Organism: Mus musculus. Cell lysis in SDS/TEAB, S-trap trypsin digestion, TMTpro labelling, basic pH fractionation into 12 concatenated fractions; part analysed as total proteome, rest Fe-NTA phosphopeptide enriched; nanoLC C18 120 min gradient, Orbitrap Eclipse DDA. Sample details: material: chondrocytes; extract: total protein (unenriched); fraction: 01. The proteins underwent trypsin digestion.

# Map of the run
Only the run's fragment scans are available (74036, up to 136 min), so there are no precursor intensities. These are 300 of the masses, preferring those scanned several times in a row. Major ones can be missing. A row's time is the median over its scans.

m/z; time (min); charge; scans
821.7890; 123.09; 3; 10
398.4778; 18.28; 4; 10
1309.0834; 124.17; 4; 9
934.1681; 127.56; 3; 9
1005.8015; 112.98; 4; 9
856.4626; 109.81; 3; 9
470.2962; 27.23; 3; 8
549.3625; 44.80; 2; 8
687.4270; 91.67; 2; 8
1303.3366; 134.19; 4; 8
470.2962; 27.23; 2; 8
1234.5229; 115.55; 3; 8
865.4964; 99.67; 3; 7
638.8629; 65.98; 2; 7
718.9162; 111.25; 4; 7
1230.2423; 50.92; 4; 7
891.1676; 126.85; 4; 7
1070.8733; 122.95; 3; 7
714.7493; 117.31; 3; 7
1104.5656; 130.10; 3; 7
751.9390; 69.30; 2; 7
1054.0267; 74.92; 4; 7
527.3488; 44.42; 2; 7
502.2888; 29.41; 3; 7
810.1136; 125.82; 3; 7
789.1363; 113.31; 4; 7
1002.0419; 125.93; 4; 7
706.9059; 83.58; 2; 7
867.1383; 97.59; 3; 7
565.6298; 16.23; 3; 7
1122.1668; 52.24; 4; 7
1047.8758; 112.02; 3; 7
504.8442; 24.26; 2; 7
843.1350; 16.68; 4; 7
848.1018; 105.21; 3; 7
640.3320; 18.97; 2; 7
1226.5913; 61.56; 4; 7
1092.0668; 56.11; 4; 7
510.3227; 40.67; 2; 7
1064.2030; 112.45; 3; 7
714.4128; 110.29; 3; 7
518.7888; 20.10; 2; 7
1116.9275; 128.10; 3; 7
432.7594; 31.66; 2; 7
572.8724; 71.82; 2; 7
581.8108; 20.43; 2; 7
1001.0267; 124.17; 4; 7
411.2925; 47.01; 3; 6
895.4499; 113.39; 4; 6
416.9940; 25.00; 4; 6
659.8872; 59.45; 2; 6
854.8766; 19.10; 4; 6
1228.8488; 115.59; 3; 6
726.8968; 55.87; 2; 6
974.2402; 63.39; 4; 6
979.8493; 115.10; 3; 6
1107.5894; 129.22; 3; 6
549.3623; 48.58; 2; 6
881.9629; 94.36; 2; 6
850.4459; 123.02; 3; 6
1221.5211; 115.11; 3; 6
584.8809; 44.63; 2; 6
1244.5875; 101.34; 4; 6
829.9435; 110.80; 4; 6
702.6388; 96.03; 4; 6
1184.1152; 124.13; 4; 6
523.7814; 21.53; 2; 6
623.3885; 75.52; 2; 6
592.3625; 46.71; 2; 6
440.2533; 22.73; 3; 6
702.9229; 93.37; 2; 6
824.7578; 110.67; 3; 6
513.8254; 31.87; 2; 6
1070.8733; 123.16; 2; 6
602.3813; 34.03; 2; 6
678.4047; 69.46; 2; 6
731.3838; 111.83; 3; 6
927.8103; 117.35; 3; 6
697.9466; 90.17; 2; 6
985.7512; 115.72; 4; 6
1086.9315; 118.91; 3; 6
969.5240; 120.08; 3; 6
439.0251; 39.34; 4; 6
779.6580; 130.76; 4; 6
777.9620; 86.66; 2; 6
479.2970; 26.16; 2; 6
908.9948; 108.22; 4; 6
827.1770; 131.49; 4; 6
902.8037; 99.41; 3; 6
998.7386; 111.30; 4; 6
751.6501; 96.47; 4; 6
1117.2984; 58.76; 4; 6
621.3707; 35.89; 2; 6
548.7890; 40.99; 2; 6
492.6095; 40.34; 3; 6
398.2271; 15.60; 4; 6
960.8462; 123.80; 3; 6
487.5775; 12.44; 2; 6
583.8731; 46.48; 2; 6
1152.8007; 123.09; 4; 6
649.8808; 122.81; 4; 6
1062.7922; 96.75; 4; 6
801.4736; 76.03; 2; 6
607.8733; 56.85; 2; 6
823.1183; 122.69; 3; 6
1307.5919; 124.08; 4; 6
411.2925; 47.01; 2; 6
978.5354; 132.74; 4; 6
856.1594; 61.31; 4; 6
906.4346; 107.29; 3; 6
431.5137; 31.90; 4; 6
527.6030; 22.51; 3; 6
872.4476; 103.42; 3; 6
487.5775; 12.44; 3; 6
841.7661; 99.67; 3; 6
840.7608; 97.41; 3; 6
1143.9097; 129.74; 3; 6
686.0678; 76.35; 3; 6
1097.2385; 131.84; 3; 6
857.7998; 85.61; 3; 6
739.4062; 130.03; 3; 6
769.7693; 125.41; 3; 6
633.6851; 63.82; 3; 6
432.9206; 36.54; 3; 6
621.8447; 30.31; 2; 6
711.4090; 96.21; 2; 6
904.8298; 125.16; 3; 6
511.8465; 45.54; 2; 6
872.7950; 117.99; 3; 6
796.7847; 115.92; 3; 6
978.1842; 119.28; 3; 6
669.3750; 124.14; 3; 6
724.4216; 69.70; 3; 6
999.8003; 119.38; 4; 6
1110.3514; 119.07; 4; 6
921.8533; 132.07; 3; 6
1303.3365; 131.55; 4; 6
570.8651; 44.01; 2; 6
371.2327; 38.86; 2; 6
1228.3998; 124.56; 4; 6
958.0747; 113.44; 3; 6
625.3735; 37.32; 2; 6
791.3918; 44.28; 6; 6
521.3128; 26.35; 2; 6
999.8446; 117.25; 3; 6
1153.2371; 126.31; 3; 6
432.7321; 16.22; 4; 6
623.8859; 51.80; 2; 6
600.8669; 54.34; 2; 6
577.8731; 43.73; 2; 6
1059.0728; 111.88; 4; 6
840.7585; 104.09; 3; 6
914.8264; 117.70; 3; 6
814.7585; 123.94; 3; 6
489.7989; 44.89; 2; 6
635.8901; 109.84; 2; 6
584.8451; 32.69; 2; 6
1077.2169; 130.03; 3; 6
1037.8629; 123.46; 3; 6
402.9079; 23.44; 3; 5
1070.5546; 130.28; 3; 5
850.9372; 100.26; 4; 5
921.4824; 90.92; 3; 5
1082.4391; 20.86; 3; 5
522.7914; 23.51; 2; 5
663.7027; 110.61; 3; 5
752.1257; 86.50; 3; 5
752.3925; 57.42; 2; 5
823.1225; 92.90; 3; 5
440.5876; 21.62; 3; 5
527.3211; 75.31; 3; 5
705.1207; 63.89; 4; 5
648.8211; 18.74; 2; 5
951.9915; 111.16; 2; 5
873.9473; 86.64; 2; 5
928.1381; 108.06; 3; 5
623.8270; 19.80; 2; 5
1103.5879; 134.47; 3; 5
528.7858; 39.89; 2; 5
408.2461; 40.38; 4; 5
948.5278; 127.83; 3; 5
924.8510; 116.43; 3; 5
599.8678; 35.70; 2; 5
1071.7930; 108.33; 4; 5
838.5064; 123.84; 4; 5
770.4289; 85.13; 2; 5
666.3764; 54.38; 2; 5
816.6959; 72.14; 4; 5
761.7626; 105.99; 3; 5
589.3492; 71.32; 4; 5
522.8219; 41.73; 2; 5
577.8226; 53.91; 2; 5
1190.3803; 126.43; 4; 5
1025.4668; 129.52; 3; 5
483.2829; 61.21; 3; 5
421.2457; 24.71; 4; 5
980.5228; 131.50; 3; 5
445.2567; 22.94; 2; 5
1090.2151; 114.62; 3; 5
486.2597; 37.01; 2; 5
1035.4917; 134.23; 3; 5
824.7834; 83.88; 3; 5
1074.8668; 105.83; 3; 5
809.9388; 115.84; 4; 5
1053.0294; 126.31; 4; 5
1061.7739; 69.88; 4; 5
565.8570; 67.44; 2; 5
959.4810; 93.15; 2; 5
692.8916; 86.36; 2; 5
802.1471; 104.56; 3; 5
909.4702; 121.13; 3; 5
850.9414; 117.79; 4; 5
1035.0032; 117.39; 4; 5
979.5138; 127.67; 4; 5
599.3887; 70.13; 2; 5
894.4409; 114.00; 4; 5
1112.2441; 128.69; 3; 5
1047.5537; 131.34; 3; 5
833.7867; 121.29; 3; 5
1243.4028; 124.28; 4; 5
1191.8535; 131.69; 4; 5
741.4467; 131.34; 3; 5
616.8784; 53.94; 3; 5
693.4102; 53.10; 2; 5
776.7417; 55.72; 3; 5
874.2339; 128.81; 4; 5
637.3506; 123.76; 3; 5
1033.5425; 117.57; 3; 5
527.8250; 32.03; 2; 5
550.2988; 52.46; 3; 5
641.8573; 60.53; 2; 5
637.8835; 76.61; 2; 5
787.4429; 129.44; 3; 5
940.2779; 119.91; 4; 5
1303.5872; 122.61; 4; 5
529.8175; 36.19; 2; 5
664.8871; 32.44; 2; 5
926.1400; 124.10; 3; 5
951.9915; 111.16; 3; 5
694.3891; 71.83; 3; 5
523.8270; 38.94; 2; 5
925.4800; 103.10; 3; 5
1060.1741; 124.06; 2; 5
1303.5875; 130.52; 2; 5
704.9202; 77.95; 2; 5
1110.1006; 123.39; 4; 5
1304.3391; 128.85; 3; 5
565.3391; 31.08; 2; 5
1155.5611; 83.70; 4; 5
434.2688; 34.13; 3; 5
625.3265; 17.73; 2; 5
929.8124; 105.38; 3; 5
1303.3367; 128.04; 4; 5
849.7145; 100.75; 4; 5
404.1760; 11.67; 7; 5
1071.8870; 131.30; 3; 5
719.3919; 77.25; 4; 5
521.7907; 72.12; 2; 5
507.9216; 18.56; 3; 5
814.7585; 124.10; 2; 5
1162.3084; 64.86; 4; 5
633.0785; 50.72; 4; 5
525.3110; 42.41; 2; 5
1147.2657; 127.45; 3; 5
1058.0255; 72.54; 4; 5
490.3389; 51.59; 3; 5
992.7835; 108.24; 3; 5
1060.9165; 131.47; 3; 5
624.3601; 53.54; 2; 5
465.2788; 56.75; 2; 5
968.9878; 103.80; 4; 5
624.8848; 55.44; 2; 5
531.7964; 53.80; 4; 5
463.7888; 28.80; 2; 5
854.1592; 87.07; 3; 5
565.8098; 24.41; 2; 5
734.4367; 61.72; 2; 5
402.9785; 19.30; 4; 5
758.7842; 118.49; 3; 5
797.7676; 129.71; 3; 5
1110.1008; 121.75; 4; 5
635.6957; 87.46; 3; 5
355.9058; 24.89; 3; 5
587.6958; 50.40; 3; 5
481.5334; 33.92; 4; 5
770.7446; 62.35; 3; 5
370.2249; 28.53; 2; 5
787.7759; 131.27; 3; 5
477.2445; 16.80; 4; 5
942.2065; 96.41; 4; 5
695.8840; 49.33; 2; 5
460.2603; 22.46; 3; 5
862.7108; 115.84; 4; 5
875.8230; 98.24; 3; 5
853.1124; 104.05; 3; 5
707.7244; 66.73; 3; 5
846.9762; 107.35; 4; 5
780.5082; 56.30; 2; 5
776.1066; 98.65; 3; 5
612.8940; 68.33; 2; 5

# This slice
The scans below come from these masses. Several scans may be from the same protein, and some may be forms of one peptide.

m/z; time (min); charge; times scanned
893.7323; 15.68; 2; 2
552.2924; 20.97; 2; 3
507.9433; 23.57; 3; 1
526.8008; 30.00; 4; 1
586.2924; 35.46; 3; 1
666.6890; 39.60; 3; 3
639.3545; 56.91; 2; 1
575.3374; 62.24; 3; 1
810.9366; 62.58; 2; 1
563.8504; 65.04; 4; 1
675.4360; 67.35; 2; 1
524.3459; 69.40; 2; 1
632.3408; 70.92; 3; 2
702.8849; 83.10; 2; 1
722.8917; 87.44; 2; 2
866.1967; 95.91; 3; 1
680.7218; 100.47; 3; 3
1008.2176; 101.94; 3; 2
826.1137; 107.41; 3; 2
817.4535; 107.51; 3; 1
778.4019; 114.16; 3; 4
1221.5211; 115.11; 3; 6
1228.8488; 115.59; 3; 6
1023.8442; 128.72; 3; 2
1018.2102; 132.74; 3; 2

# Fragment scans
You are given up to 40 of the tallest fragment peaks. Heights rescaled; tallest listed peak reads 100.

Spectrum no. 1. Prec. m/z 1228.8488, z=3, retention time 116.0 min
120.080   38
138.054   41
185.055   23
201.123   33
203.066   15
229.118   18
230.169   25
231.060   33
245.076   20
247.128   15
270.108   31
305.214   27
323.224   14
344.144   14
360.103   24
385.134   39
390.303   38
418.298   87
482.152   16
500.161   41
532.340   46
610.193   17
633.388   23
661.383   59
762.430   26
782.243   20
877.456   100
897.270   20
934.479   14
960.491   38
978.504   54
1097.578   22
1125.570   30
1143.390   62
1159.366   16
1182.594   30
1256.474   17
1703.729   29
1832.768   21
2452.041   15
Suggested sequence: [+304.2071]-INETDTFGPGDDDEIQFDDIGDDDEDIDDI with a sodium ion in place of a proton (+21.982 Da); the site is not settled (prob. 40%)
From: Eukaryotic translation initiation factor 1A, X-chromosomal (Eif1ax, Q8BMJ3) (or a close relative), if the peptide is right
Peaks accounted for: b5 = 877.456; b1 = 418.298; y10 = 1143.390; b3 = 661.383; b6 = 978.504; b2 = 532.340; internal-PGDDD = 500.161; internal-PGDD = 385.134; Imm-F = 120.080; a1 = 390.303; b6-H2O = 960.491; internal-DD = 231.060; internal-PGD = 270.108; b7 = 1125.570; b8 = 1182.594; whole tag = 305.214; b4 = 762.430; internal-DDE = 360.103; a3 = 633.388; a7 = 1097.578; internal-DE = 245.076; y2-H2O = 229.118; y11 = 1256.474; internal-DD-CO = 203.066; y2 = 247.128; y3-H2O = 344.144

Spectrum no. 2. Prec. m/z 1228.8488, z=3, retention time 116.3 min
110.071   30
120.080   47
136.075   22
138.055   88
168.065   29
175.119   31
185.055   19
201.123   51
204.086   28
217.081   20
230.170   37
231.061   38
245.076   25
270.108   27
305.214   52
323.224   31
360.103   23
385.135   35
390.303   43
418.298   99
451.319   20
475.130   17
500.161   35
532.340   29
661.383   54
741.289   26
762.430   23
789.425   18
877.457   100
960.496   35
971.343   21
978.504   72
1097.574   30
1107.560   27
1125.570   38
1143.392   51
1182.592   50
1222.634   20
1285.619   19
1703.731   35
Suggested sequence: [+304.2071]-INETDTFGPGDDDEIQFDDIGDDDEDIDDI and a sodium ion in place of a proton (+21.982 Da), position not fixed by the fragments (prob. 40%)
From: Eukaryotic translation initiation factor 1A, X-chromosomal (Eif1ax, Q8BMJ3) (or a close relative), if the peptide is right
Peaks accounted for: b5 = 877.457; b1 = 418.298; b6 = 978.504; b3 = 661.383; whole tag = 305.214; y10 = 1143.392; b8 = 1182.592; Imm-F = 120.080; a1 = 390.303; b7 = 1125.570; internal-DD = 231.061; internal-PGDDD = 500.161; internal-PGDD = 385.135; b6-H2O = 960.496; a7 = 1097.574; b2 = 532.340; b7-H2O = 1107.560; internal-PGD = 270.108; y6 = 741.289; internal-DE = 245.076; internal-DDE = 360.103; b4 = 762.430; y8 = 971.343; internal-TD = 217.081; internal-DDDE = 475.130

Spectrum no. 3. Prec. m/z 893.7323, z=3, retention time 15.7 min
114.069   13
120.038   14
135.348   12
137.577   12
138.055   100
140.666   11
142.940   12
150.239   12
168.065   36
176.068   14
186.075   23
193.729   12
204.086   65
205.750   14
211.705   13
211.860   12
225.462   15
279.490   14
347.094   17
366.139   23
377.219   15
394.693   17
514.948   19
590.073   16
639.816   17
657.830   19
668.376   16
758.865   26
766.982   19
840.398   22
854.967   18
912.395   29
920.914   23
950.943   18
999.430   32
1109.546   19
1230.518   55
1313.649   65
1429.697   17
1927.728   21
Suggested sequence: [+304.2071]-SSSTSSSGSSTSTGSSSGSSSSSASSR with an M+1 precursor (prob. 60%)
From: RNA-binding protein with serine-rich domain 1 (Rnps1, Q99M28), if the peptide is right
Peaks accounted for: y14 = 1230.518; y11 = 999.430; y10 = 912.395

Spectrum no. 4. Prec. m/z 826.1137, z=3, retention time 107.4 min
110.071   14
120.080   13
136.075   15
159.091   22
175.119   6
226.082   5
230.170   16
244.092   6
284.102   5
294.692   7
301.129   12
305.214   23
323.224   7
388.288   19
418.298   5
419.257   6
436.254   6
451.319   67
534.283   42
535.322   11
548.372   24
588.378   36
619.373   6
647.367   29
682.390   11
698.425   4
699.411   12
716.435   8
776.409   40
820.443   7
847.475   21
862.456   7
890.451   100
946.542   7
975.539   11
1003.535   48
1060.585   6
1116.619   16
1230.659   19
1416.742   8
Suggested sequence: [+304.2071]-NDIENILNWNVMQHK[+304.2071] (prob. 99%)
From: Cytoplasmic aconitate hydratase (Aco1, P28271)
Peaks accounted for: b5 = 890.451; y1 = 451.319; b6 = 1003.535; b2 = 534.283; b4 = 776.409; y2 = 588.378; b3 = 647.367; whole tag = 305.214; Imm-W = 159.091; y4 = 847.475; b8 = 1230.659; b7 = 1116.619; Imm-H = 110.071; internal-NW = 301.129; y3-NH3 = 699.411; a6 = 975.539; y3 = 716.435; b9 = 1416.742; a5 = 862.456; y2^2+ = 294.692; precursor-NH3^3+ = 820.443; y5 = 946.542; internal-EN = 244.092; b1 = 419.257; y6 = 1060.585; a3 = 619.373; internal-EN-H2O = 226.082; y3-H2O = 698.425

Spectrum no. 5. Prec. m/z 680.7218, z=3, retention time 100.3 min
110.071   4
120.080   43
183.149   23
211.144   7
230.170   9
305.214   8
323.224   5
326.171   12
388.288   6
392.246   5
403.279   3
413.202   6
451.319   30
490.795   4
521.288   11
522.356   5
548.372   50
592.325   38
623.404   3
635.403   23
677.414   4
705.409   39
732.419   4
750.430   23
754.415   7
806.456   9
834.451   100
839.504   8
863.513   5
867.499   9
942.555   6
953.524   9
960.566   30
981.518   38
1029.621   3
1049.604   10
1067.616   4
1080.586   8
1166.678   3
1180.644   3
Suggested sequence: [+304.2071]-SEALEFVPIDSPK[+304.2071] (prob. 99%)
From: Lysine-rich nucleolar protein 1 (Knop1, Q9Z2Q2)
Peaks accounted for: b5 = 834.451; y2 = 548.372; Imm-F = 120.080; b4 = 705.409; b6 = 981.518; b3 = 592.325; y6 = 960.566; y1 = 451.319; y4 = 750.430; internal-PI-CO = 183.149; y3 = 635.403; internal-PID = 326.171; b2 = 521.288; a6 = 953.524; a5 = 806.456; whole tag = 305.214; b7 = 1080.586; internal-PI = 211.144; internal-PIDS = 413.202; y6-H2O = 942.555; y5 = 863.513; b1 = 392.246; a4 = 677.414; y4-H2O = 732.419

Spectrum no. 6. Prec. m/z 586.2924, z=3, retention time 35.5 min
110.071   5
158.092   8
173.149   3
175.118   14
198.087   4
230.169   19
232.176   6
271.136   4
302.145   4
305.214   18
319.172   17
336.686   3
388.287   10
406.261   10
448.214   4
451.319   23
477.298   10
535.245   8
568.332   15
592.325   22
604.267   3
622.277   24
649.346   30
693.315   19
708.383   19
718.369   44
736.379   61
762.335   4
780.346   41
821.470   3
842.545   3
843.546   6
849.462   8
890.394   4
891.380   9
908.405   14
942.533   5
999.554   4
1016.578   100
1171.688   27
Suggested sequence: [+304.2071]-TADGSLQSASSEGSR (prob. 99%)
From: Fragile X messenger ribonucleoprotein 1 (Fmr1, P35922)
Peaks accounted for: b5 = 736.379; b5-H2O = 718.369; y8 = 780.346; b4 = 649.346; y6 = 622.277; b3 = 592.325; a5 = 708.383; y7 = 693.315; whole tag = 305.214; y3 = 319.172; y1 = 175.118; y9 = 908.405; b1 = 406.261; b2 = 477.298; y9-NH3 = 891.380; b6 = 849.462; y5 = 535.245; y1-NH3 = 158.092; y4 = 448.214; y9-H2O = 890.394; y3-NH3 = 302.145; y8-H2O = 762.335; a6 = 821.470; y6-H2O = 604.267

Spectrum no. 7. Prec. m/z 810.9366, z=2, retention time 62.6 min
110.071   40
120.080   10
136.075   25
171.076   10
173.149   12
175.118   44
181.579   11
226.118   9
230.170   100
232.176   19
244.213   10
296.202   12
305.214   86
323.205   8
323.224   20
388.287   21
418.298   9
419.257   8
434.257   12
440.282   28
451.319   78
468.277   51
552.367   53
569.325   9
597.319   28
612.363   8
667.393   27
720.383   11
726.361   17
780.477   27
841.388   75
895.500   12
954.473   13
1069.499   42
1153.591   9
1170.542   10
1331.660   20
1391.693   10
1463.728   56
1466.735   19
Suggested sequence: [+304.2071]-YEEDLDTK[+304.2071] (prob. 99%)
From: rRNA methyltransferase 3, mitochondrial (Mrm3, Q5ND52)
Peaks accounted for: whole tag = 305.214; y1 = 451.319; b4 = 841.388; y2 = 552.367; b1 = 468.277; b6 = 1069.499; b2 = 597.319; a1 = 440.282; y4 = 780.477; y3 = 667.393; Imm-Y = 136.075; b3 = 726.361; b5 = 954.473; y5 = 895.500; b7 = 1170.542; y7 = 1153.591; a2 = 569.325

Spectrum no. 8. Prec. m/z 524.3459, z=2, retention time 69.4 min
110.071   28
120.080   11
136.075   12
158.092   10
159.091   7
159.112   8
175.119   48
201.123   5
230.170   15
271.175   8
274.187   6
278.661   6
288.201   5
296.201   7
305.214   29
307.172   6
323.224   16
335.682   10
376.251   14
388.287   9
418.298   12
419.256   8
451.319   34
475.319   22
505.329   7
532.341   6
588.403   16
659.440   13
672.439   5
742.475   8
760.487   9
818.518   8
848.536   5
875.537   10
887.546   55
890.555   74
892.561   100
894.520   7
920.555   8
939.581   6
Suggested sequence: [+304.2071]-AVIATLR (prob. 99%)
From: Integrator complex subunit 1 (Ints1, Q6P4S8)
Peaks accounted for: y1 = 175.119; whole tag = 305.214; b2 = 475.319; b3 = 588.403; b1 = 376.251; b4 = 659.440; y1-NH3 = 158.092; b5 = 760.487; y2-NH3 = 271.175; b5-H2O = 742.475; y2 = 288.201; y6 = 672.439

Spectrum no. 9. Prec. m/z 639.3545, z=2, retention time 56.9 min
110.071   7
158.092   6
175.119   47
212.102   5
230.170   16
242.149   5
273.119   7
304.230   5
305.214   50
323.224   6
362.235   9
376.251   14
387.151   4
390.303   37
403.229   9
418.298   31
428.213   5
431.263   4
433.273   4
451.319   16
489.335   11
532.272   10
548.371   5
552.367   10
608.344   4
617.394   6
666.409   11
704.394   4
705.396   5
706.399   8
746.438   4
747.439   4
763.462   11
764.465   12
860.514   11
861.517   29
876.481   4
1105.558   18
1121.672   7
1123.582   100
Suggested sequence: [+304.2071]-ALQEEIDR (prob. 99%)
From: Lysine-rich nucleolar protein 1 (Knop1, Q9Z2Q2)
Peaks accounted for: whole tag = 305.214; y1 = 175.119; b1 = 376.251; b2 = 489.335; y4 = 532.272; y3 = 403.229; y2-NH3 = 273.119; b3 = 617.394; y1-NH3 = 158.092; internal-QEE = 387.151; b4 = 746.438

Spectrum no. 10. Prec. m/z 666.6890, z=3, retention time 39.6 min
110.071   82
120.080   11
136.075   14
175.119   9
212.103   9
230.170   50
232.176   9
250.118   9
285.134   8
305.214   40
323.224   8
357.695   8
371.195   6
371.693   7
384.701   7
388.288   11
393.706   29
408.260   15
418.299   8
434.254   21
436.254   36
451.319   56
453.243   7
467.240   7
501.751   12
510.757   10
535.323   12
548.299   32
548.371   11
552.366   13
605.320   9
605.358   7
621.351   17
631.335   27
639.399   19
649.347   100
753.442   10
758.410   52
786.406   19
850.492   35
Suggested sequence: [+304.2071]-ENTHFSQPNSTK[+304.2071] (prob. 99%)
From: Fragile X messenger ribonucleoprotein 1 (Fmr1, P35922)
Peaks accounted for: b3 = 649.347; Imm-H = 110.071; y1 = 451.319; a4 = 758.410; whole tag = 305.214; y5 = 850.492; b2 = 548.299; b4^2+ = 393.706; b3-H2O = 631.335; b1 = 434.254; b4 = 786.406; y3 = 639.399; a3 = 621.351; y2 = 552.366; b6-H2O^2+ = 501.751; Imm-F = 120.080; y4 = 753.442; b6^2+ = 510.757; internal-PN = 212.103; internal-HF = 285.134; b5^2+ = 467.240; b4-H2O^2+ = 384.701

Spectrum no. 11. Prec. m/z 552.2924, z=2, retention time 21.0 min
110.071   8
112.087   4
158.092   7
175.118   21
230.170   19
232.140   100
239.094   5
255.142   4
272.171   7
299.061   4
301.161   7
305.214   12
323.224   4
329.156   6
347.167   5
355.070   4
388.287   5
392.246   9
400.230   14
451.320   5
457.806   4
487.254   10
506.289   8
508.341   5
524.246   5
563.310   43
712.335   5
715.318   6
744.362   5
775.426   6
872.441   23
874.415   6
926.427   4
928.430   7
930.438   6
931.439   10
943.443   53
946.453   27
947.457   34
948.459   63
Suggested sequence: [+304.2071]-SGGGPPN[+0.9840]GR (prob. 99%)
From: Serine/threonine-protein phosphatase 1 regulatory subunit 10 (Ppp1r10, Q80W00)
Peaks accounted for: y2 = 232.140; b4 = 563.310; b7 = 872.441; y1 = 175.118; whole tag = 305.214; b1 = 392.246; b3 = 506.289; y1-NH3 = 158.092; y3-H2O = 329.156; y3 = 347.167; y5-NH3 = 524.246; y8 = 712.335; Imm-R-NH3 = 112.087

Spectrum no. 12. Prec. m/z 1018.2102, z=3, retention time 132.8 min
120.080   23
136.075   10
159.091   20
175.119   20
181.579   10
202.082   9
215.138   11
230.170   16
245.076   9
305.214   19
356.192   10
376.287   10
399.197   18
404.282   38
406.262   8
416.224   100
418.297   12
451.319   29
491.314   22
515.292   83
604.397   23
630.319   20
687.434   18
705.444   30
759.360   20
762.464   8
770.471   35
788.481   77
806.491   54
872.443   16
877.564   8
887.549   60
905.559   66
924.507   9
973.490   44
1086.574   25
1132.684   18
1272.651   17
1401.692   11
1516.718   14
Suggested sequence: [+304.2071]-VSLTTVLNSGFLDEWLTLEDVPSGR (prob. 99%)
From: Extended synaptotagmin-1 (Esyt1, Q3U7R1)
Peaks accounted for: y4 = 416.224; y5 = 515.292; b5-H2O = 788.481; b6 = 905.559; b6-H2O = 887.549; b5 = 806.491; y9 = 973.490; b1 = 404.282; b4 = 705.444; y10 = 1086.574; b3 = 604.397; Imm-F = 120.080; b2 = 491.314; y6 = 630.319; y7 = 759.360; Imm-W = 159.091; y1 = 175.119; whole tag = 305.214; b8 = 1132.684; b4-H2O = 687.434; y4-NH3 = 399.197; y11 = 1272.651; y8 = 872.443; y13 = 1516.718; y12 = 1401.692; internal-LT = 215.138; a1 = 376.287; internal-DE = 245.076; internal-NS = 202.082; a6 = 877.564

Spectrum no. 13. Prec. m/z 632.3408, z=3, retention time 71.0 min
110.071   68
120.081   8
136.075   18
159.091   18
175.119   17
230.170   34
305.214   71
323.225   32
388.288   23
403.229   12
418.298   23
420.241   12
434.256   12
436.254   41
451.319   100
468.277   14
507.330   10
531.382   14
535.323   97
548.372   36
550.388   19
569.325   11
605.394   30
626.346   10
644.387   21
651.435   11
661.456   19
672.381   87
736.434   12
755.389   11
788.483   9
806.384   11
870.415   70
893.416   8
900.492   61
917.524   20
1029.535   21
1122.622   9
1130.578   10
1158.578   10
Suggested sequence: [+304.2071]-YTGEDLTC[+57.0215]TVK[+304.2071] (prob. 99%)
From: Fibronectin type III domain-containing protein 3B (Fndc3b, Q6NWW9)
Peaks accounted for: y1 = 451.319; whole tag = 305.214; b5 = 870.415; y2 = 550.388; Imm-Y = 136.075; b1 = 468.277; b4 = 755.389; y3 = 651.435; b2 = 569.325; b3 = 626.346; y7-H2O = 1122.622
Looks chimeric with: [+304.2071]-MVHIDEEMGPK[+304.2071], charge 3, m/z 632.01; its peaks: b2 = 535.323; y2 = 548.372; y3 = 605.394; b3 = 672.381; y4 = 736.434; b5 = 900.492; b6 = 1029.535; b7 = 1158.578

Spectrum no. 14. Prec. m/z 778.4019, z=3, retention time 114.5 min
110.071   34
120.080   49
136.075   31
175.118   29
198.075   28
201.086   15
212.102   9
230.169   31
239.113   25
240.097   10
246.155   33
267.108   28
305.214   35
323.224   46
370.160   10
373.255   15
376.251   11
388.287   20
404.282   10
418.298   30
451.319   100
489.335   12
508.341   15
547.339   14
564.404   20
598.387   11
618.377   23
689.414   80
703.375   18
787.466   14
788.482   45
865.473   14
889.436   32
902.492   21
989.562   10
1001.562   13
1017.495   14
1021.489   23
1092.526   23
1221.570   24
Suggested sequence: [+304.2071]-LEAAVAEAEQQGEAALSDAR (prob. 99%)
Peaks accounted for: b4 = 689.414; b5 = 788.482; whole tag = 305.214; y2 = 246.155; y9 = 889.436; b1 = 418.298; y1 = 175.118; b3 = 618.377; y7 = 703.375; y10 = 1017.495; b2 = 547.339

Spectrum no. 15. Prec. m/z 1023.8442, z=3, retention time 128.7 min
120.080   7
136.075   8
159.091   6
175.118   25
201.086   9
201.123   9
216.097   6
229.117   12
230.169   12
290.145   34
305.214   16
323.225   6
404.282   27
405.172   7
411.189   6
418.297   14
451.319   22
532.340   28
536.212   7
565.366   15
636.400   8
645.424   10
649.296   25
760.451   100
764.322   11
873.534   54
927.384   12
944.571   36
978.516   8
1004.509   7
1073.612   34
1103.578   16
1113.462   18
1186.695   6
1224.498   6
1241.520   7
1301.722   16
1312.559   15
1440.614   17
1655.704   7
Suggested sequence: [+304.2071]-VQLDLAEIDLSQGAAQWYDLMDDR (prob. 99%)
From: Extended synaptotagmin-1 (Esyt1, Q3U7R1)
Peaks accounted for: b4 = 760.451; b5 = 873.534; b6 = 944.571; y2 = 290.145; b7 = 1073.612; b2 = 532.340; b1 = 404.282; y5 = 649.296; y1 = 175.118; y8 = 1113.462; y12 = 1440.614; whole tag = 305.214; b9 = 1301.722; y10 = 1312.559; internal-LD = 229.117; y7 = 927.384; y6 = 764.322; b3 = 645.424; internal-AE = 201.086; internal-LS = 201.123; Imm-Y = 136.075; y4 = 536.212; y14 = 1655.704; y3 = 405.172; y9 = 1241.520; b8 = 1186.695; Imm-W = 159.091; internal-SQ = 216.097; y9-NH3 = 1224.498

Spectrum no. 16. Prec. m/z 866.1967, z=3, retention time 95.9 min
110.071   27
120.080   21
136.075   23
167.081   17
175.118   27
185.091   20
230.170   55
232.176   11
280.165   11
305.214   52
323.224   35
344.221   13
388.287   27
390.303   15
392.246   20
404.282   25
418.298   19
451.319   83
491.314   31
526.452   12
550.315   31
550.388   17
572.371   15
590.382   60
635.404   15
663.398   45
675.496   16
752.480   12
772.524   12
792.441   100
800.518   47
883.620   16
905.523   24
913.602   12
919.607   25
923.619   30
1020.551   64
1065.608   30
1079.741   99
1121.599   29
Suggested sequence: [+304.2071]-STGLELDTPSLVPVK[+304.2071]K[+304.2071] (prob. 99%)
From: Serine/threonine-protein phosphatase 1 regulatory subunit 10 (Ppp1r10, Q80W00)
Peaks accounted for: b5 = 792.441; y4 = 1079.741; y1 = 451.319; b7 = 1020.551; whole tag = 305.214; b4 = 663.398; b3 = 550.315; b8 = 1121.599; b6 = 905.523; b1 = 392.246; internal-PS = 185.091; internal-PS-H2O = 167.081; y2 = 883.620; a4 = 635.404
Looks chimeric with: [+304.2071]-VSVPLIAQGNSYPSETTVK[+304.2071], charge 3, m/z 866.83; its peaks: b2 = 491.314; y2 = 550.388; b3 = 590.382; y4 = 752.480; b5 = 800.518; b6 = 913.602; y7 = 1065.608

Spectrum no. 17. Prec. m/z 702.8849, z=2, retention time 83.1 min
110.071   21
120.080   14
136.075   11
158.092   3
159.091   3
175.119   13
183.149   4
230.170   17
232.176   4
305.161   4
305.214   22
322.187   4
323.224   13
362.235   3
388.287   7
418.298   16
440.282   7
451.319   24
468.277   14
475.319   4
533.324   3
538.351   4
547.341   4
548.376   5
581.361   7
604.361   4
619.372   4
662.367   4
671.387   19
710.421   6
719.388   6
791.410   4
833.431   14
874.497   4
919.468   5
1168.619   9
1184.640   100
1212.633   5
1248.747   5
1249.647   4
Suggested sequence: [+304.2071]-YLQAVGM[+15.9949]FR (prob. 98%)
From: Cytoplasmic aconitate hydratase (Aco1, P28271)
Peaks accounted for: whole tag = 305.214; b1 = 468.277; Imm-F = 120.080; y1 = 175.119; Imm-Y = 136.075; a1 = 440.282; b2 = 581.361; b8-H2O = 1212.633; y2 = 322.187; y2-NH3 = 305.161; y1-NH3 = 158.092

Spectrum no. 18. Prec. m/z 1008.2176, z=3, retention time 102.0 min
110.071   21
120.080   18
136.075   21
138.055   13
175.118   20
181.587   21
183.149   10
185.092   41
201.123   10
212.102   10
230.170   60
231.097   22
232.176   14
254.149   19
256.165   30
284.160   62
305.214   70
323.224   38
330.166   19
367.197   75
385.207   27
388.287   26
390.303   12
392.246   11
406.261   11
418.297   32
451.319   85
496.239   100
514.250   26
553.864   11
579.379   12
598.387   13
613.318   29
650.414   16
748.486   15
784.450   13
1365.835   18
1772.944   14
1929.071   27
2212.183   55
Suggested sequence: [+42.0106]-AAVTEVVVPADGAEARPLAAEELAAQK[+304.2071] (prob. 90%)
From: Pre-mRNA-splicing factor SYF2 (Syf2, Q9D198)
Peaks accounted for: b5-H2O = 496.239; y1 = 451.319; b4-H2O = 367.197; whole tag = 305.214; b3 = 284.160; y19 = 2212.183; b2 = 185.092; a3 = 256.165; b6 = 613.318; b4 = 385.207; y16 = 1929.071; b5 = 514.250; internal-TE = 231.097; internal-VTE = 330.166; y3 = 650.414; y2 = 579.379; internal-VT = 201.123

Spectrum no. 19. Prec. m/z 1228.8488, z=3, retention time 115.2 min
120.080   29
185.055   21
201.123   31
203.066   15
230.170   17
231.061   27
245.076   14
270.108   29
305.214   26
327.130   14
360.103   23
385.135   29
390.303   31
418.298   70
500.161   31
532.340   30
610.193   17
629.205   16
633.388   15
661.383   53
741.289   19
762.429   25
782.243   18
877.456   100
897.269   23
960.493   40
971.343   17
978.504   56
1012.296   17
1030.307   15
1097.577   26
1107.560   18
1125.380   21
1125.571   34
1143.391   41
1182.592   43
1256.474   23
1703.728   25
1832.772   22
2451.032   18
Suggested sequence: [+304.2071]-INETDTFGPGDDDEIQFDDIGDDDEDIDDI + a sodium ion in place of a proton (+21.982 Da) (site open) (prob. 40%)
From: Eukaryotic translation initiation factor 1A, X-chromosomal (Eif1ax, Q8BMJ3) (or a close relative), if the peptide is right
Peaks accounted for: b5 = 877.456; b1 = 418.298; b6 = 978.504; b3 = 661.383; b8 = 1182.592; y10 = 1143.391; b6-H2O = 960.493; b7 = 1125.571; a1 = 390.303; internal-PGDDD = 500.161; b2 = 532.340; Imm-F = 120.080; internal-PGDD = 385.135; internal-PGD = 270.108; internal-DD = 231.061; whole tag = 305.214; a7 = 1097.577; b4 = 762.429; internal-DDE = 360.103; y11 = 1256.474; y10-H2O = 1125.380; y6 = 741.289; b7-H2O = 1107.560; y8 = 971.343; internal-PGDDDE = 629.205; internal-DD-CO = 203.066; a3 = 633.388; internal-DE = 245.076; internal-GPGD = 327.130

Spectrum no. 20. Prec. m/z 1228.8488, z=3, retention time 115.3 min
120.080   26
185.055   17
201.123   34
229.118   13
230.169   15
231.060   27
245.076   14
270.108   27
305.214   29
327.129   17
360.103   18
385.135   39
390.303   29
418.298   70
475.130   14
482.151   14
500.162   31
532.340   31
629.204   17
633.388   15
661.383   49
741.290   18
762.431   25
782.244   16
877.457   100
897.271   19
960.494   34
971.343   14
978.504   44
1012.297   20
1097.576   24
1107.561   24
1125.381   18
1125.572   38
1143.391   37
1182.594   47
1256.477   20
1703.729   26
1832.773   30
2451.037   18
Suggested sequence: [+304.2071]-INETDTFGPGDDDEIQFDDIGDDDEDIDDI + a sodium ion in place of a proton (+21.982 Da) (site open) (prob. 40%)
From: Eukaryotic translation initiation factor 1A, X-chromosomal (Eif1ax, Q8BMJ3) (or a close relative), if the peptide is right
Peaks accounted for: b5 = 877.457; b1 = 418.298; b3 = 661.383; b8 = 1182.594; b6 = 978.504; internal-PGDD = 385.135; b7 = 1125.572; y10 = 1143.391; b6-H2O = 960.494; internal-PGDDD = 500.162; b2 = 532.340; whole tag = 305.214; a1 = 390.303; internal-DD = 231.060; internal-PGD = 270.108; Imm-F = 120.080; b4 = 762.431; a7 = 1097.576; b7-H2O = 1107.561; y11 = 1256.477; y10-H2O = 1125.381; internal-DDE = 360.103; y6 = 741.290; internal-GPGD = 327.129; internal-PGDDDE = 629.204; a3 = 633.388; y8 = 971.343; internal-DE = 245.076; internal-DDDE = 475.130; y2-H2O = 229.118

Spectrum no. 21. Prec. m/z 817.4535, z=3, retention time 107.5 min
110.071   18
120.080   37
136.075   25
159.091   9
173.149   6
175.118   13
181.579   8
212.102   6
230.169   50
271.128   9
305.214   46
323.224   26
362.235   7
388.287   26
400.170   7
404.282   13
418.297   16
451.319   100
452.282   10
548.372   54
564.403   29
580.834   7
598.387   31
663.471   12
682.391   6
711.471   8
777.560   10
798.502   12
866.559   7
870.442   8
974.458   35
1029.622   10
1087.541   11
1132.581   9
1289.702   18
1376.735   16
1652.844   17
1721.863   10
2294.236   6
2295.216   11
Suggested sequence: [+304.2071]-K[+304.2071]EYMESFESIFK[+304.2071] (prob. 99%)
From: Pre-mRNA-splicing factor CWC22 homolog (Cwc22, Q8C5N3)
Peaks accounted for: y1 = 451.319; whole tag = 305.214; Imm-F = 120.080; y2 = 598.387; Imm-Y = 136.075; b5 = 1289.702; b8 = 1652.844; b6 = 1376.735; y4 = 798.502; b9-H2O = 1721.863; b3 = 1029.622; y3 = 711.471; b9^2+ = 870.442; b4^2+ = 580.834; b2 = 866.559

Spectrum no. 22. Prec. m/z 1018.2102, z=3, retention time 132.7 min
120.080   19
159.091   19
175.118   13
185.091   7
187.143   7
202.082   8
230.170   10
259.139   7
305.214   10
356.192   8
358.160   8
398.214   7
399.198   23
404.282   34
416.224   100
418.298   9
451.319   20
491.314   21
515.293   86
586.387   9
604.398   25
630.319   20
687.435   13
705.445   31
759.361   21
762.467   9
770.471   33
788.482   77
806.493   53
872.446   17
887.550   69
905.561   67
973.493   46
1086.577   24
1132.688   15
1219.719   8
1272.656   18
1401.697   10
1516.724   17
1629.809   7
The same precursor as scan 12 and at about the same time. Shared peaks include that scan's y6, y7, y8, y9, y10, y11, y12 and y13.
Suggested sequence: [+304.2071]-VSLTTVLNSGFLDEWLTLEDVPSGR (prob. 99%)
From: Extended synaptotagmin-1 (Esyt1, Q3U7R1)
Peaks accounted for: y4 = 416.224; y5 = 515.293; b5-H2O = 788.482; b6-H2O = 887.550; b6 = 905.561; b5 = 806.493; y9 = 973.493; b1 = 404.282; b4 = 705.445; b3 = 604.398; y10 = 1086.577; y4-NH3 = 399.198; b2 = 491.314; y7 = 759.361; y6 = 630.319; Imm-W = 159.091; Imm-F = 120.080; y11 = 1272.656; y8 = 872.446; y13 = 1516.724; b8 = 1132.688; b4-H2O = 687.435; y1 = 175.118; y12 = 1401.697; whole tag = 305.214; b3-H2O = 586.387; b9 = 1219.719; internal-NS = 202.082; internal-LDE = 358.160; internal-PS = 185.091; y4-H2O = 398.214; y14 = 1629.809

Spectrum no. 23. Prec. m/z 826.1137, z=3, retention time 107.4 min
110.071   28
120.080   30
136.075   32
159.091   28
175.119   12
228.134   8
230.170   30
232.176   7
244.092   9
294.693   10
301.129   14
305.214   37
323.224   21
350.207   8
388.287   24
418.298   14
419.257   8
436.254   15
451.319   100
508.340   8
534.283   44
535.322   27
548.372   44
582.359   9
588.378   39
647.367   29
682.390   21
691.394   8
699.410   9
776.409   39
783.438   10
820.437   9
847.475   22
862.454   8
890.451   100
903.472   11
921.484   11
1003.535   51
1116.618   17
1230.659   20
Same precursor as scan 4 and at about the same time. Recurring here: that scan's b5, b6, b7, b8, y1, y2, y2^2+ and y4.
Suggested sequence: [+304.2071]-NDIENILNWNVMQHK[+304.2071] (prob. 99%)
From: Cytoplasmic aconitate hydratase (Aco1, P28271)
Peaks accounted for: b5 = 890.451; y1 = 451.319; b6 = 1003.535; b2 = 534.283; y2 = 588.378; b4 = 776.409; whole tag = 305.214; b3 = 647.367; Imm-H = 110.071; Imm-W = 159.091; y4 = 847.475; b8 = 1230.659; b7 = 1116.618; internal-NW = 301.129; y2^2+ = 294.693; y3-NH3 = 699.410; precursor-NH3^3+ = 820.437; internal-EN = 244.092; a5 = 862.454; b1 = 419.257; internal-NI = 228.134; y3-NH3^2+ = 350.207

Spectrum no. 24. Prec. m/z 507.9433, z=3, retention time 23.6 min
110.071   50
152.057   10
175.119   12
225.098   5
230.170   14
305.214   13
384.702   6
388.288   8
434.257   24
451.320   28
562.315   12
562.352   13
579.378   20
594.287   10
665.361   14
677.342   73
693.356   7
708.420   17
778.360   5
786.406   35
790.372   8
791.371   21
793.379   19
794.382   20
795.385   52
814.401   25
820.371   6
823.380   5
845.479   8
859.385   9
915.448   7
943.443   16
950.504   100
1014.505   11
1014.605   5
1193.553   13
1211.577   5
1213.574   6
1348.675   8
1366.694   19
Suggested sequence: [+304.2071]-EQDHEQK[+304.2071] (prob. 99%)
From: Polymerase (RNA) I polypeptide D (Polr1d, Q9D1M1)
Peaks accounted for: b3 = 677.342; Imm-H = 110.071; a4 = 786.406; y1 = 451.320; b4 = 814.401; b1 = 434.257; y2 = 579.378; y3 = 708.420; b5 = 943.443; whole tag = 305.214; y2-NH3 = 562.352; b2 = 562.315; y4 = 845.479; a5 = 915.448

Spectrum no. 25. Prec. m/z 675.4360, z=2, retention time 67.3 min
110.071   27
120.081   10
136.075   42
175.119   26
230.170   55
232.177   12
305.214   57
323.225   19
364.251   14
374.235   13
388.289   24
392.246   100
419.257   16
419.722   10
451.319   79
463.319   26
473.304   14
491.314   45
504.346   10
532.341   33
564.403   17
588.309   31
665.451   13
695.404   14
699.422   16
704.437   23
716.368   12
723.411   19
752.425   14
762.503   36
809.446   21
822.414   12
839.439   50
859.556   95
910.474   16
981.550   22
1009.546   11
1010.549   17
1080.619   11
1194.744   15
Suggested sequence: [+304.2071]-SVPPTLK[+304.2071] (prob. 99%)
From: Fibronectin type III domain-containing protein 3B (Fndc3b, Q6NWW9)
Peaks accounted for: b1 = 392.246; y5 = 859.556; y1 = 451.319; whole tag = 305.214; b2 = 491.314; y4 = 762.503; a2 = 463.319; y2 = 564.403; a1 = 364.251; b2-H2O = 473.304; y3 = 665.451

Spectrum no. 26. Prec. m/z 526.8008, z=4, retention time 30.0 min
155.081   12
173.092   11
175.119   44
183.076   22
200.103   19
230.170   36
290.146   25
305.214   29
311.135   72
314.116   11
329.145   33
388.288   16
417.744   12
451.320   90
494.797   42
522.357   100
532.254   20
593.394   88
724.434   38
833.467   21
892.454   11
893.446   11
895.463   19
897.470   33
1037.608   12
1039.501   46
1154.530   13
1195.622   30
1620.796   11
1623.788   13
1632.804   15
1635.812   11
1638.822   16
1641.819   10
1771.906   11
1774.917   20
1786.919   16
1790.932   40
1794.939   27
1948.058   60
Suggested sequence: [+304.2071]-GK[+304.2071]N[+0.9840]ENESEK[+304.2071]R (prob. 30%)
From: Eukaryotic translation initiation factor 1A, X-chromosomal (Eif1ax, Q8BMJ3) (or a close relative), if the peptide is right
Peaks accounted for: y1 = 175.119; y7 = 1195.622; whole tag = 305.214

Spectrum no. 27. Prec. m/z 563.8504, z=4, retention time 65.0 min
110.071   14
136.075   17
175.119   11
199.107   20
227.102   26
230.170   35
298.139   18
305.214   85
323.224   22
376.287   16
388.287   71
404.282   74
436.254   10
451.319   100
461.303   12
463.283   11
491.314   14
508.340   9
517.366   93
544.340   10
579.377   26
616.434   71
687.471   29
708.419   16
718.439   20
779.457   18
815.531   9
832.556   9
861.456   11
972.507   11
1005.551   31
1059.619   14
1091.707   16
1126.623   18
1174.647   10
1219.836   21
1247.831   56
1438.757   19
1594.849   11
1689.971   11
Suggested sequence: [+304.2071]-VIVAQK[+304.2071]PEAEQK[+304.2071] (prob. 99%)
From: Pre-mRNA-splicing factor CWC22 homolog (Cwc22, Q8C5N3)
Peaks accounted for: y1 = 451.319; b2 = 517.366; whole tag = 305.214; b1 = 404.282; b3 = 616.434; b6 = 1247.831; y6 = 1005.551; b4 = 687.471; y2 = 579.377; internal-PE = 227.102; a6 = 1219.836; internal-PE-CO = 199.107; y4 = 779.457; internal-PEA = 298.139; a1 = 376.287; y3 = 708.419; b5 = 815.531

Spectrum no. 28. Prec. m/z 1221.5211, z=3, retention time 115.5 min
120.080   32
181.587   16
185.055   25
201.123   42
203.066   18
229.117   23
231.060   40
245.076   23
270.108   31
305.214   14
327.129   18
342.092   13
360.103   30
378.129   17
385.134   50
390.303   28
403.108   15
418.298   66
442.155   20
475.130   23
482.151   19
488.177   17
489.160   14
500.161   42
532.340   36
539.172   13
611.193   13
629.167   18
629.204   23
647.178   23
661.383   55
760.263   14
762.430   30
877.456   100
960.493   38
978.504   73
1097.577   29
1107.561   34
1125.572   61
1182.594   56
Suggested sequence: [+304.2071]-INETDTFGPGDDDEIQFDDIGDDDEDIDDI (prob. 90%)
From: Eukaryotic translation initiation factor 1A, X-chromosomal (Eif1ax, Q8BMJ3) (or a close relative)
Peaks accounted for: b5 = 877.456; b6 = 978.504; b1 = 418.298; b7 = 1125.572; b8 = 1182.594; b3 = 661.383; internal-PGDD = 385.134; internal-PGDDD = 500.161; internal-DD = 231.060; b6-H2O = 960.493; b2 = 532.340; b7-H2O = 1107.561; Imm-F = 120.080; internal-PGD = 270.108; b4 = 762.430; internal-DDE = 360.103; a7 = 1097.577; a1 = 390.303; internal-DE = 245.076; internal-PGDDDE = 629.204; internal-DDDE = 475.130; y2-H2O = 229.117; internal-GPGD = 327.129; internal-DD-CO = 203.066; internal-FDD = 378.129; internal-GDDD = 403.108; whole tag = 305.214; internal-DDE-H2O = 342.092

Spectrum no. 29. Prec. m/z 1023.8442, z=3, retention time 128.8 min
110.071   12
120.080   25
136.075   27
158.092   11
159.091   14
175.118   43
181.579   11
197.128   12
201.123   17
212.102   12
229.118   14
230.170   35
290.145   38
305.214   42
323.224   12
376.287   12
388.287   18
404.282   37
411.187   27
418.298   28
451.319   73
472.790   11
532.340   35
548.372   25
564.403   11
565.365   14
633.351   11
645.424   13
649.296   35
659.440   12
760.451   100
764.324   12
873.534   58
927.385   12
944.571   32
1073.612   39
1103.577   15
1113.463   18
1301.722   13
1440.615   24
The same precursor as scan 15 and at about the same time. Recurring here: scan 15's b9, y1, y2, y5, y6, y7, y8 and y12.
Suggested sequence: [+304.2071]-VQLDLAEIDLSQGAAQWYDLMDDR (prob. 99%)
From: Extended synaptotagmin-1 (Esyt1, Q3U7R1)
Peaks accounted for: b4 = 760.451; b5 = 873.534; y1 = 175.118; whole tag = 305.214; b7 = 1073.612; y2 = 290.145; b1 = 404.282; b2 = 532.340; y5 = 649.296; b6 = 944.571; Imm-Y = 136.075; y12 = 1440.615; y8 = 1113.463; internal-LS = 201.123; Imm-W = 159.091; internal-LD = 229.118; b9 = 1301.722; b3 = 645.424; a1 = 376.287; y6 = 764.324; y7 = 927.385; y1-NH3 = 158.092

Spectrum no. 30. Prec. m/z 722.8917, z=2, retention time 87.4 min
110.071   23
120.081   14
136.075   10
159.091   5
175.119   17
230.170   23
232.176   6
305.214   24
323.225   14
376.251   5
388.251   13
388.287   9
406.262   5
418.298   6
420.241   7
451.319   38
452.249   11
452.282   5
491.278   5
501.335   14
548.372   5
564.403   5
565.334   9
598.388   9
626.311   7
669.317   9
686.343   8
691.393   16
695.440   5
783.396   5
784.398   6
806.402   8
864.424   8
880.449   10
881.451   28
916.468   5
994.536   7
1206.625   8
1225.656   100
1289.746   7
Suggested sequence: [+304.2071]-M[+15.9949]LPPPPMWR (prob. 90%)
From: RNA-binding protein with serine-rich domain 1 (Rnps1, Q99M28)
Peaks accounted for: whole tag = 305.214; y1 = 175.119; b2-CH4SO = 501.335; b1 = 452.249; y7 = 880.449; b2 = 565.334; b3-CH4SO = 598.388; y5-NH3 = 669.317; y5 = 686.343; Imm-W = 159.091; b4-CH4SO = 695.440; y6 = 783.396

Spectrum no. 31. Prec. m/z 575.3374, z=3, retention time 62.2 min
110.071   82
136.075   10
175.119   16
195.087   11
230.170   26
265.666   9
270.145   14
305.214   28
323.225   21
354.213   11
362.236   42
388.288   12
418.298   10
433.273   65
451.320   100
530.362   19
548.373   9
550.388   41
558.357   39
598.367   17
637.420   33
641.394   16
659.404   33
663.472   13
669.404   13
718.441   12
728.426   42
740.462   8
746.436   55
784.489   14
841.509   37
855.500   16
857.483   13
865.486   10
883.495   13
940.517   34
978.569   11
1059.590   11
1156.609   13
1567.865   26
Suggested sequence: [+304.2071]-GPVTSHGFSVK[+304.2071] (prob. 99%)
From: Fibronectin type III domain-containing protein 3B (Fndc3b, Q6NWW9)
Peaks accounted for: y1 = 451.320; Imm-H = 110.071; b5 = 746.436; b5-H2O = 728.426; b1 = 362.236; y2 = 550.388; b3 = 558.357; y5 = 841.509; b7 = 940.517; y3 = 637.420; b4 = 659.404; whole tag = 305.214; a3 = 530.362; b4-H2O = 641.394; a6 = 855.500; y4 = 784.489; b6 = 883.495; b9-H2O = 1156.609; a5 = 718.441; y6 = 978.569; internal-HG = 195.087; b6-H2O = 865.486

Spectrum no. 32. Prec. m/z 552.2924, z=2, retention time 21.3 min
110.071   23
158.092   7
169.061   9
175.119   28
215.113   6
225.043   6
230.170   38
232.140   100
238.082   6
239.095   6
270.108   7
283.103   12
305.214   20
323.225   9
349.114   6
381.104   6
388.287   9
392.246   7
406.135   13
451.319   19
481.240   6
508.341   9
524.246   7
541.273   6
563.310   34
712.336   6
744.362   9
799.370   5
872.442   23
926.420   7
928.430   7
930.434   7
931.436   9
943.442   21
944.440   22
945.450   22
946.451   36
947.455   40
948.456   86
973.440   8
Same precursor as scan 11 and at about the same time. The peaks in common include that scan's b1, b4, b7, y1, y2 and y8.
Suggested sequence: [+304.2071]-SGGGPPN[+0.9840]GR (prob. 99%)
From: Serine/threonine-protein phosphatase 1 regulatory subunit 10 (Ppp1r10, Q80W00)
Peaks accounted for: y2 = 232.140; b4 = 563.310; y1 = 175.119; b7 = 872.442; whole tag = 305.214; y1-NH3 = 158.092; y5-NH3 = 524.246; internal-PN[+0.9840]G = 270.108; b1 = 392.246; y5 = 541.273; y2-NH3 = 215.113; y8 = 712.336

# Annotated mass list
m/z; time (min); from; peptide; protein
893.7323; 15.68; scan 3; [+304.2071]-SSSTSSSGSSTSTGSSSGSSSSSASSR with an M+1 precursor (uncertain); Rnps1, if the peptide is right
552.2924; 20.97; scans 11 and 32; [+304.2071]-SGGGPPN[+0.9840]GR; Ppp1r10
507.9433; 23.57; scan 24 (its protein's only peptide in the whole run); [+304.2071]-EQDHEQK[+304.2071]; Polr1d (rests on one peptide)
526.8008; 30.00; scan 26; [+304.2071]-GK[+304.2071]N[+0.9840]ENESEK[+304.2071]R (only a guess); Eif1ax (or a close relative), if the peptide is right
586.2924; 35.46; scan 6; [+304.2071]-TADGSLQSASSEGSR; Fmr1
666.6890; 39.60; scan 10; [+304.2071]-ENTHFSQPNSTK[+304.2071]; Fmr1
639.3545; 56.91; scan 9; [+304.2071]-ALQEEIDR; Knop1
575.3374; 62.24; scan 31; [+304.2071]-GPVTSHGFSVK[+304.2071]; Fndc3b
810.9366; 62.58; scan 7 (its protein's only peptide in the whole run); [+304.2071]-YEEDLDTK[+304.2071]; Mrm3 (rests on one peptide)
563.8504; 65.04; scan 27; [+304.2071]-VIVAQK[+304.2071]PEAEQK[+304.2071]; Cwc22
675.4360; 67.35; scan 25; [+304.2071]-SVPPTLK[+304.2071]; Fndc3b
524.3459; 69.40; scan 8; [+304.2071]-AVIATLR; Ints1
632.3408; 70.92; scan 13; [+304.2071]-YTGEDLTC[+57.0215]TVK[+304.2071]; Fndc3b
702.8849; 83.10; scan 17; [+304.2071]-YLQAVGM[+15.9949]FR; Aco1
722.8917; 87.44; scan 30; [+304.2071]-M[+15.9949]LPPPPMWR; Rnps1
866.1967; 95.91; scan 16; [+304.2071]-STGLELDTPSLVPVK[+304.2071]K[+304.2071]; Ppp1r10
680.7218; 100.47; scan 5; [+304.2071]-SEALEFVPIDSPK[+304.2071]; Knop1
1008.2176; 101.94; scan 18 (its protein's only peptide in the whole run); [+42.0106]-AAVTEVVVPADGAEARPLAAEELAAQK[+304.2071]; Syf2 (rests on one peptide)
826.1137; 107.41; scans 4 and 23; [+304.2071]-NDIENILNWNVMQHK[+304.2071]; Aco1
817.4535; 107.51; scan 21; [+304.2071]-K[+304.2071]EYMESFESIFK[+304.2071]; Cwc22
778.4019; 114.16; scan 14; [+304.2071]-LEAAVAEAEQQGEAALSDAR; -
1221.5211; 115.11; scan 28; [+304.2071]-INETDTFGPGDDDEIQFDDIGDDDEDIDDI; Eif1ax (or a close relative)
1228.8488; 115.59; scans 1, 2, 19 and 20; [+304.2071]-INETDTFGPGDDDEIQFDDIGDDDEDIDDI, carrying a sodium ion in place of a proton (+21.982 Da) at an undetermined site (only a guess); Eif1ax (or a close relative), if the peptide is right
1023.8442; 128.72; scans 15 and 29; [+304.2071]-VQLDLAEIDLSQGAAQWYDLMDDR; Esyt1
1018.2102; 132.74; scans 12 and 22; [+304.2071]-VSLTTVLNSGFLDEWLTLEDVPSGR; Esyt1

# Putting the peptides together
- Scans 4, 17 and 23: 2 peptides of Cytoplasmic aconitate hydratase (Aco1, P28271). These scans cover residues 58-72 and 336-344 of its 889 residues.
- Scans 5 and 9: 2 peptides of Lysine-rich nucleolar protein 1 (Knop1, Q9Z2Q2). These scans cover residues 251-263 and 338-345 of its 478 residues.
- Scans 6 and 10: 2 peptides of Fragile X messenger ribonucleoprotein 1 (Fmr1, P35922). These scans cover residues 360-371 and 572-586 of its 614 residues.
- Scans 11, 16 and 32: 2 peptides of Serine/threonine-protein phosphatase 1 regulatory subunit 10 (Ppp1r10, Q80W00). These scans cover residues 210-225 and 729-737 of its 888 residues.
- Scans 12, 15, 22 and 29: 2 peptides of Extended synaptotagmin-1 (Esyt1, Q3U7R1). These scans cover residues 723-747 and 1064-1087 of its 1092 residues.
- Scans 13, 25 and 31: 3 peptides of Fibronectin type III domain-containing protein 3B (Fndc3b, Q6NWW9). These scans cover residues 529-539, 585-595 and 1055-1061 of its 1207 residues.
- Scans 21 and 27: 2 peptides of Pre-mRNA-splicing factor CWC22 homolog (Cwc22, Q8C5N3). These scans cover residues 518-529 and 652-663 of its 908 residues.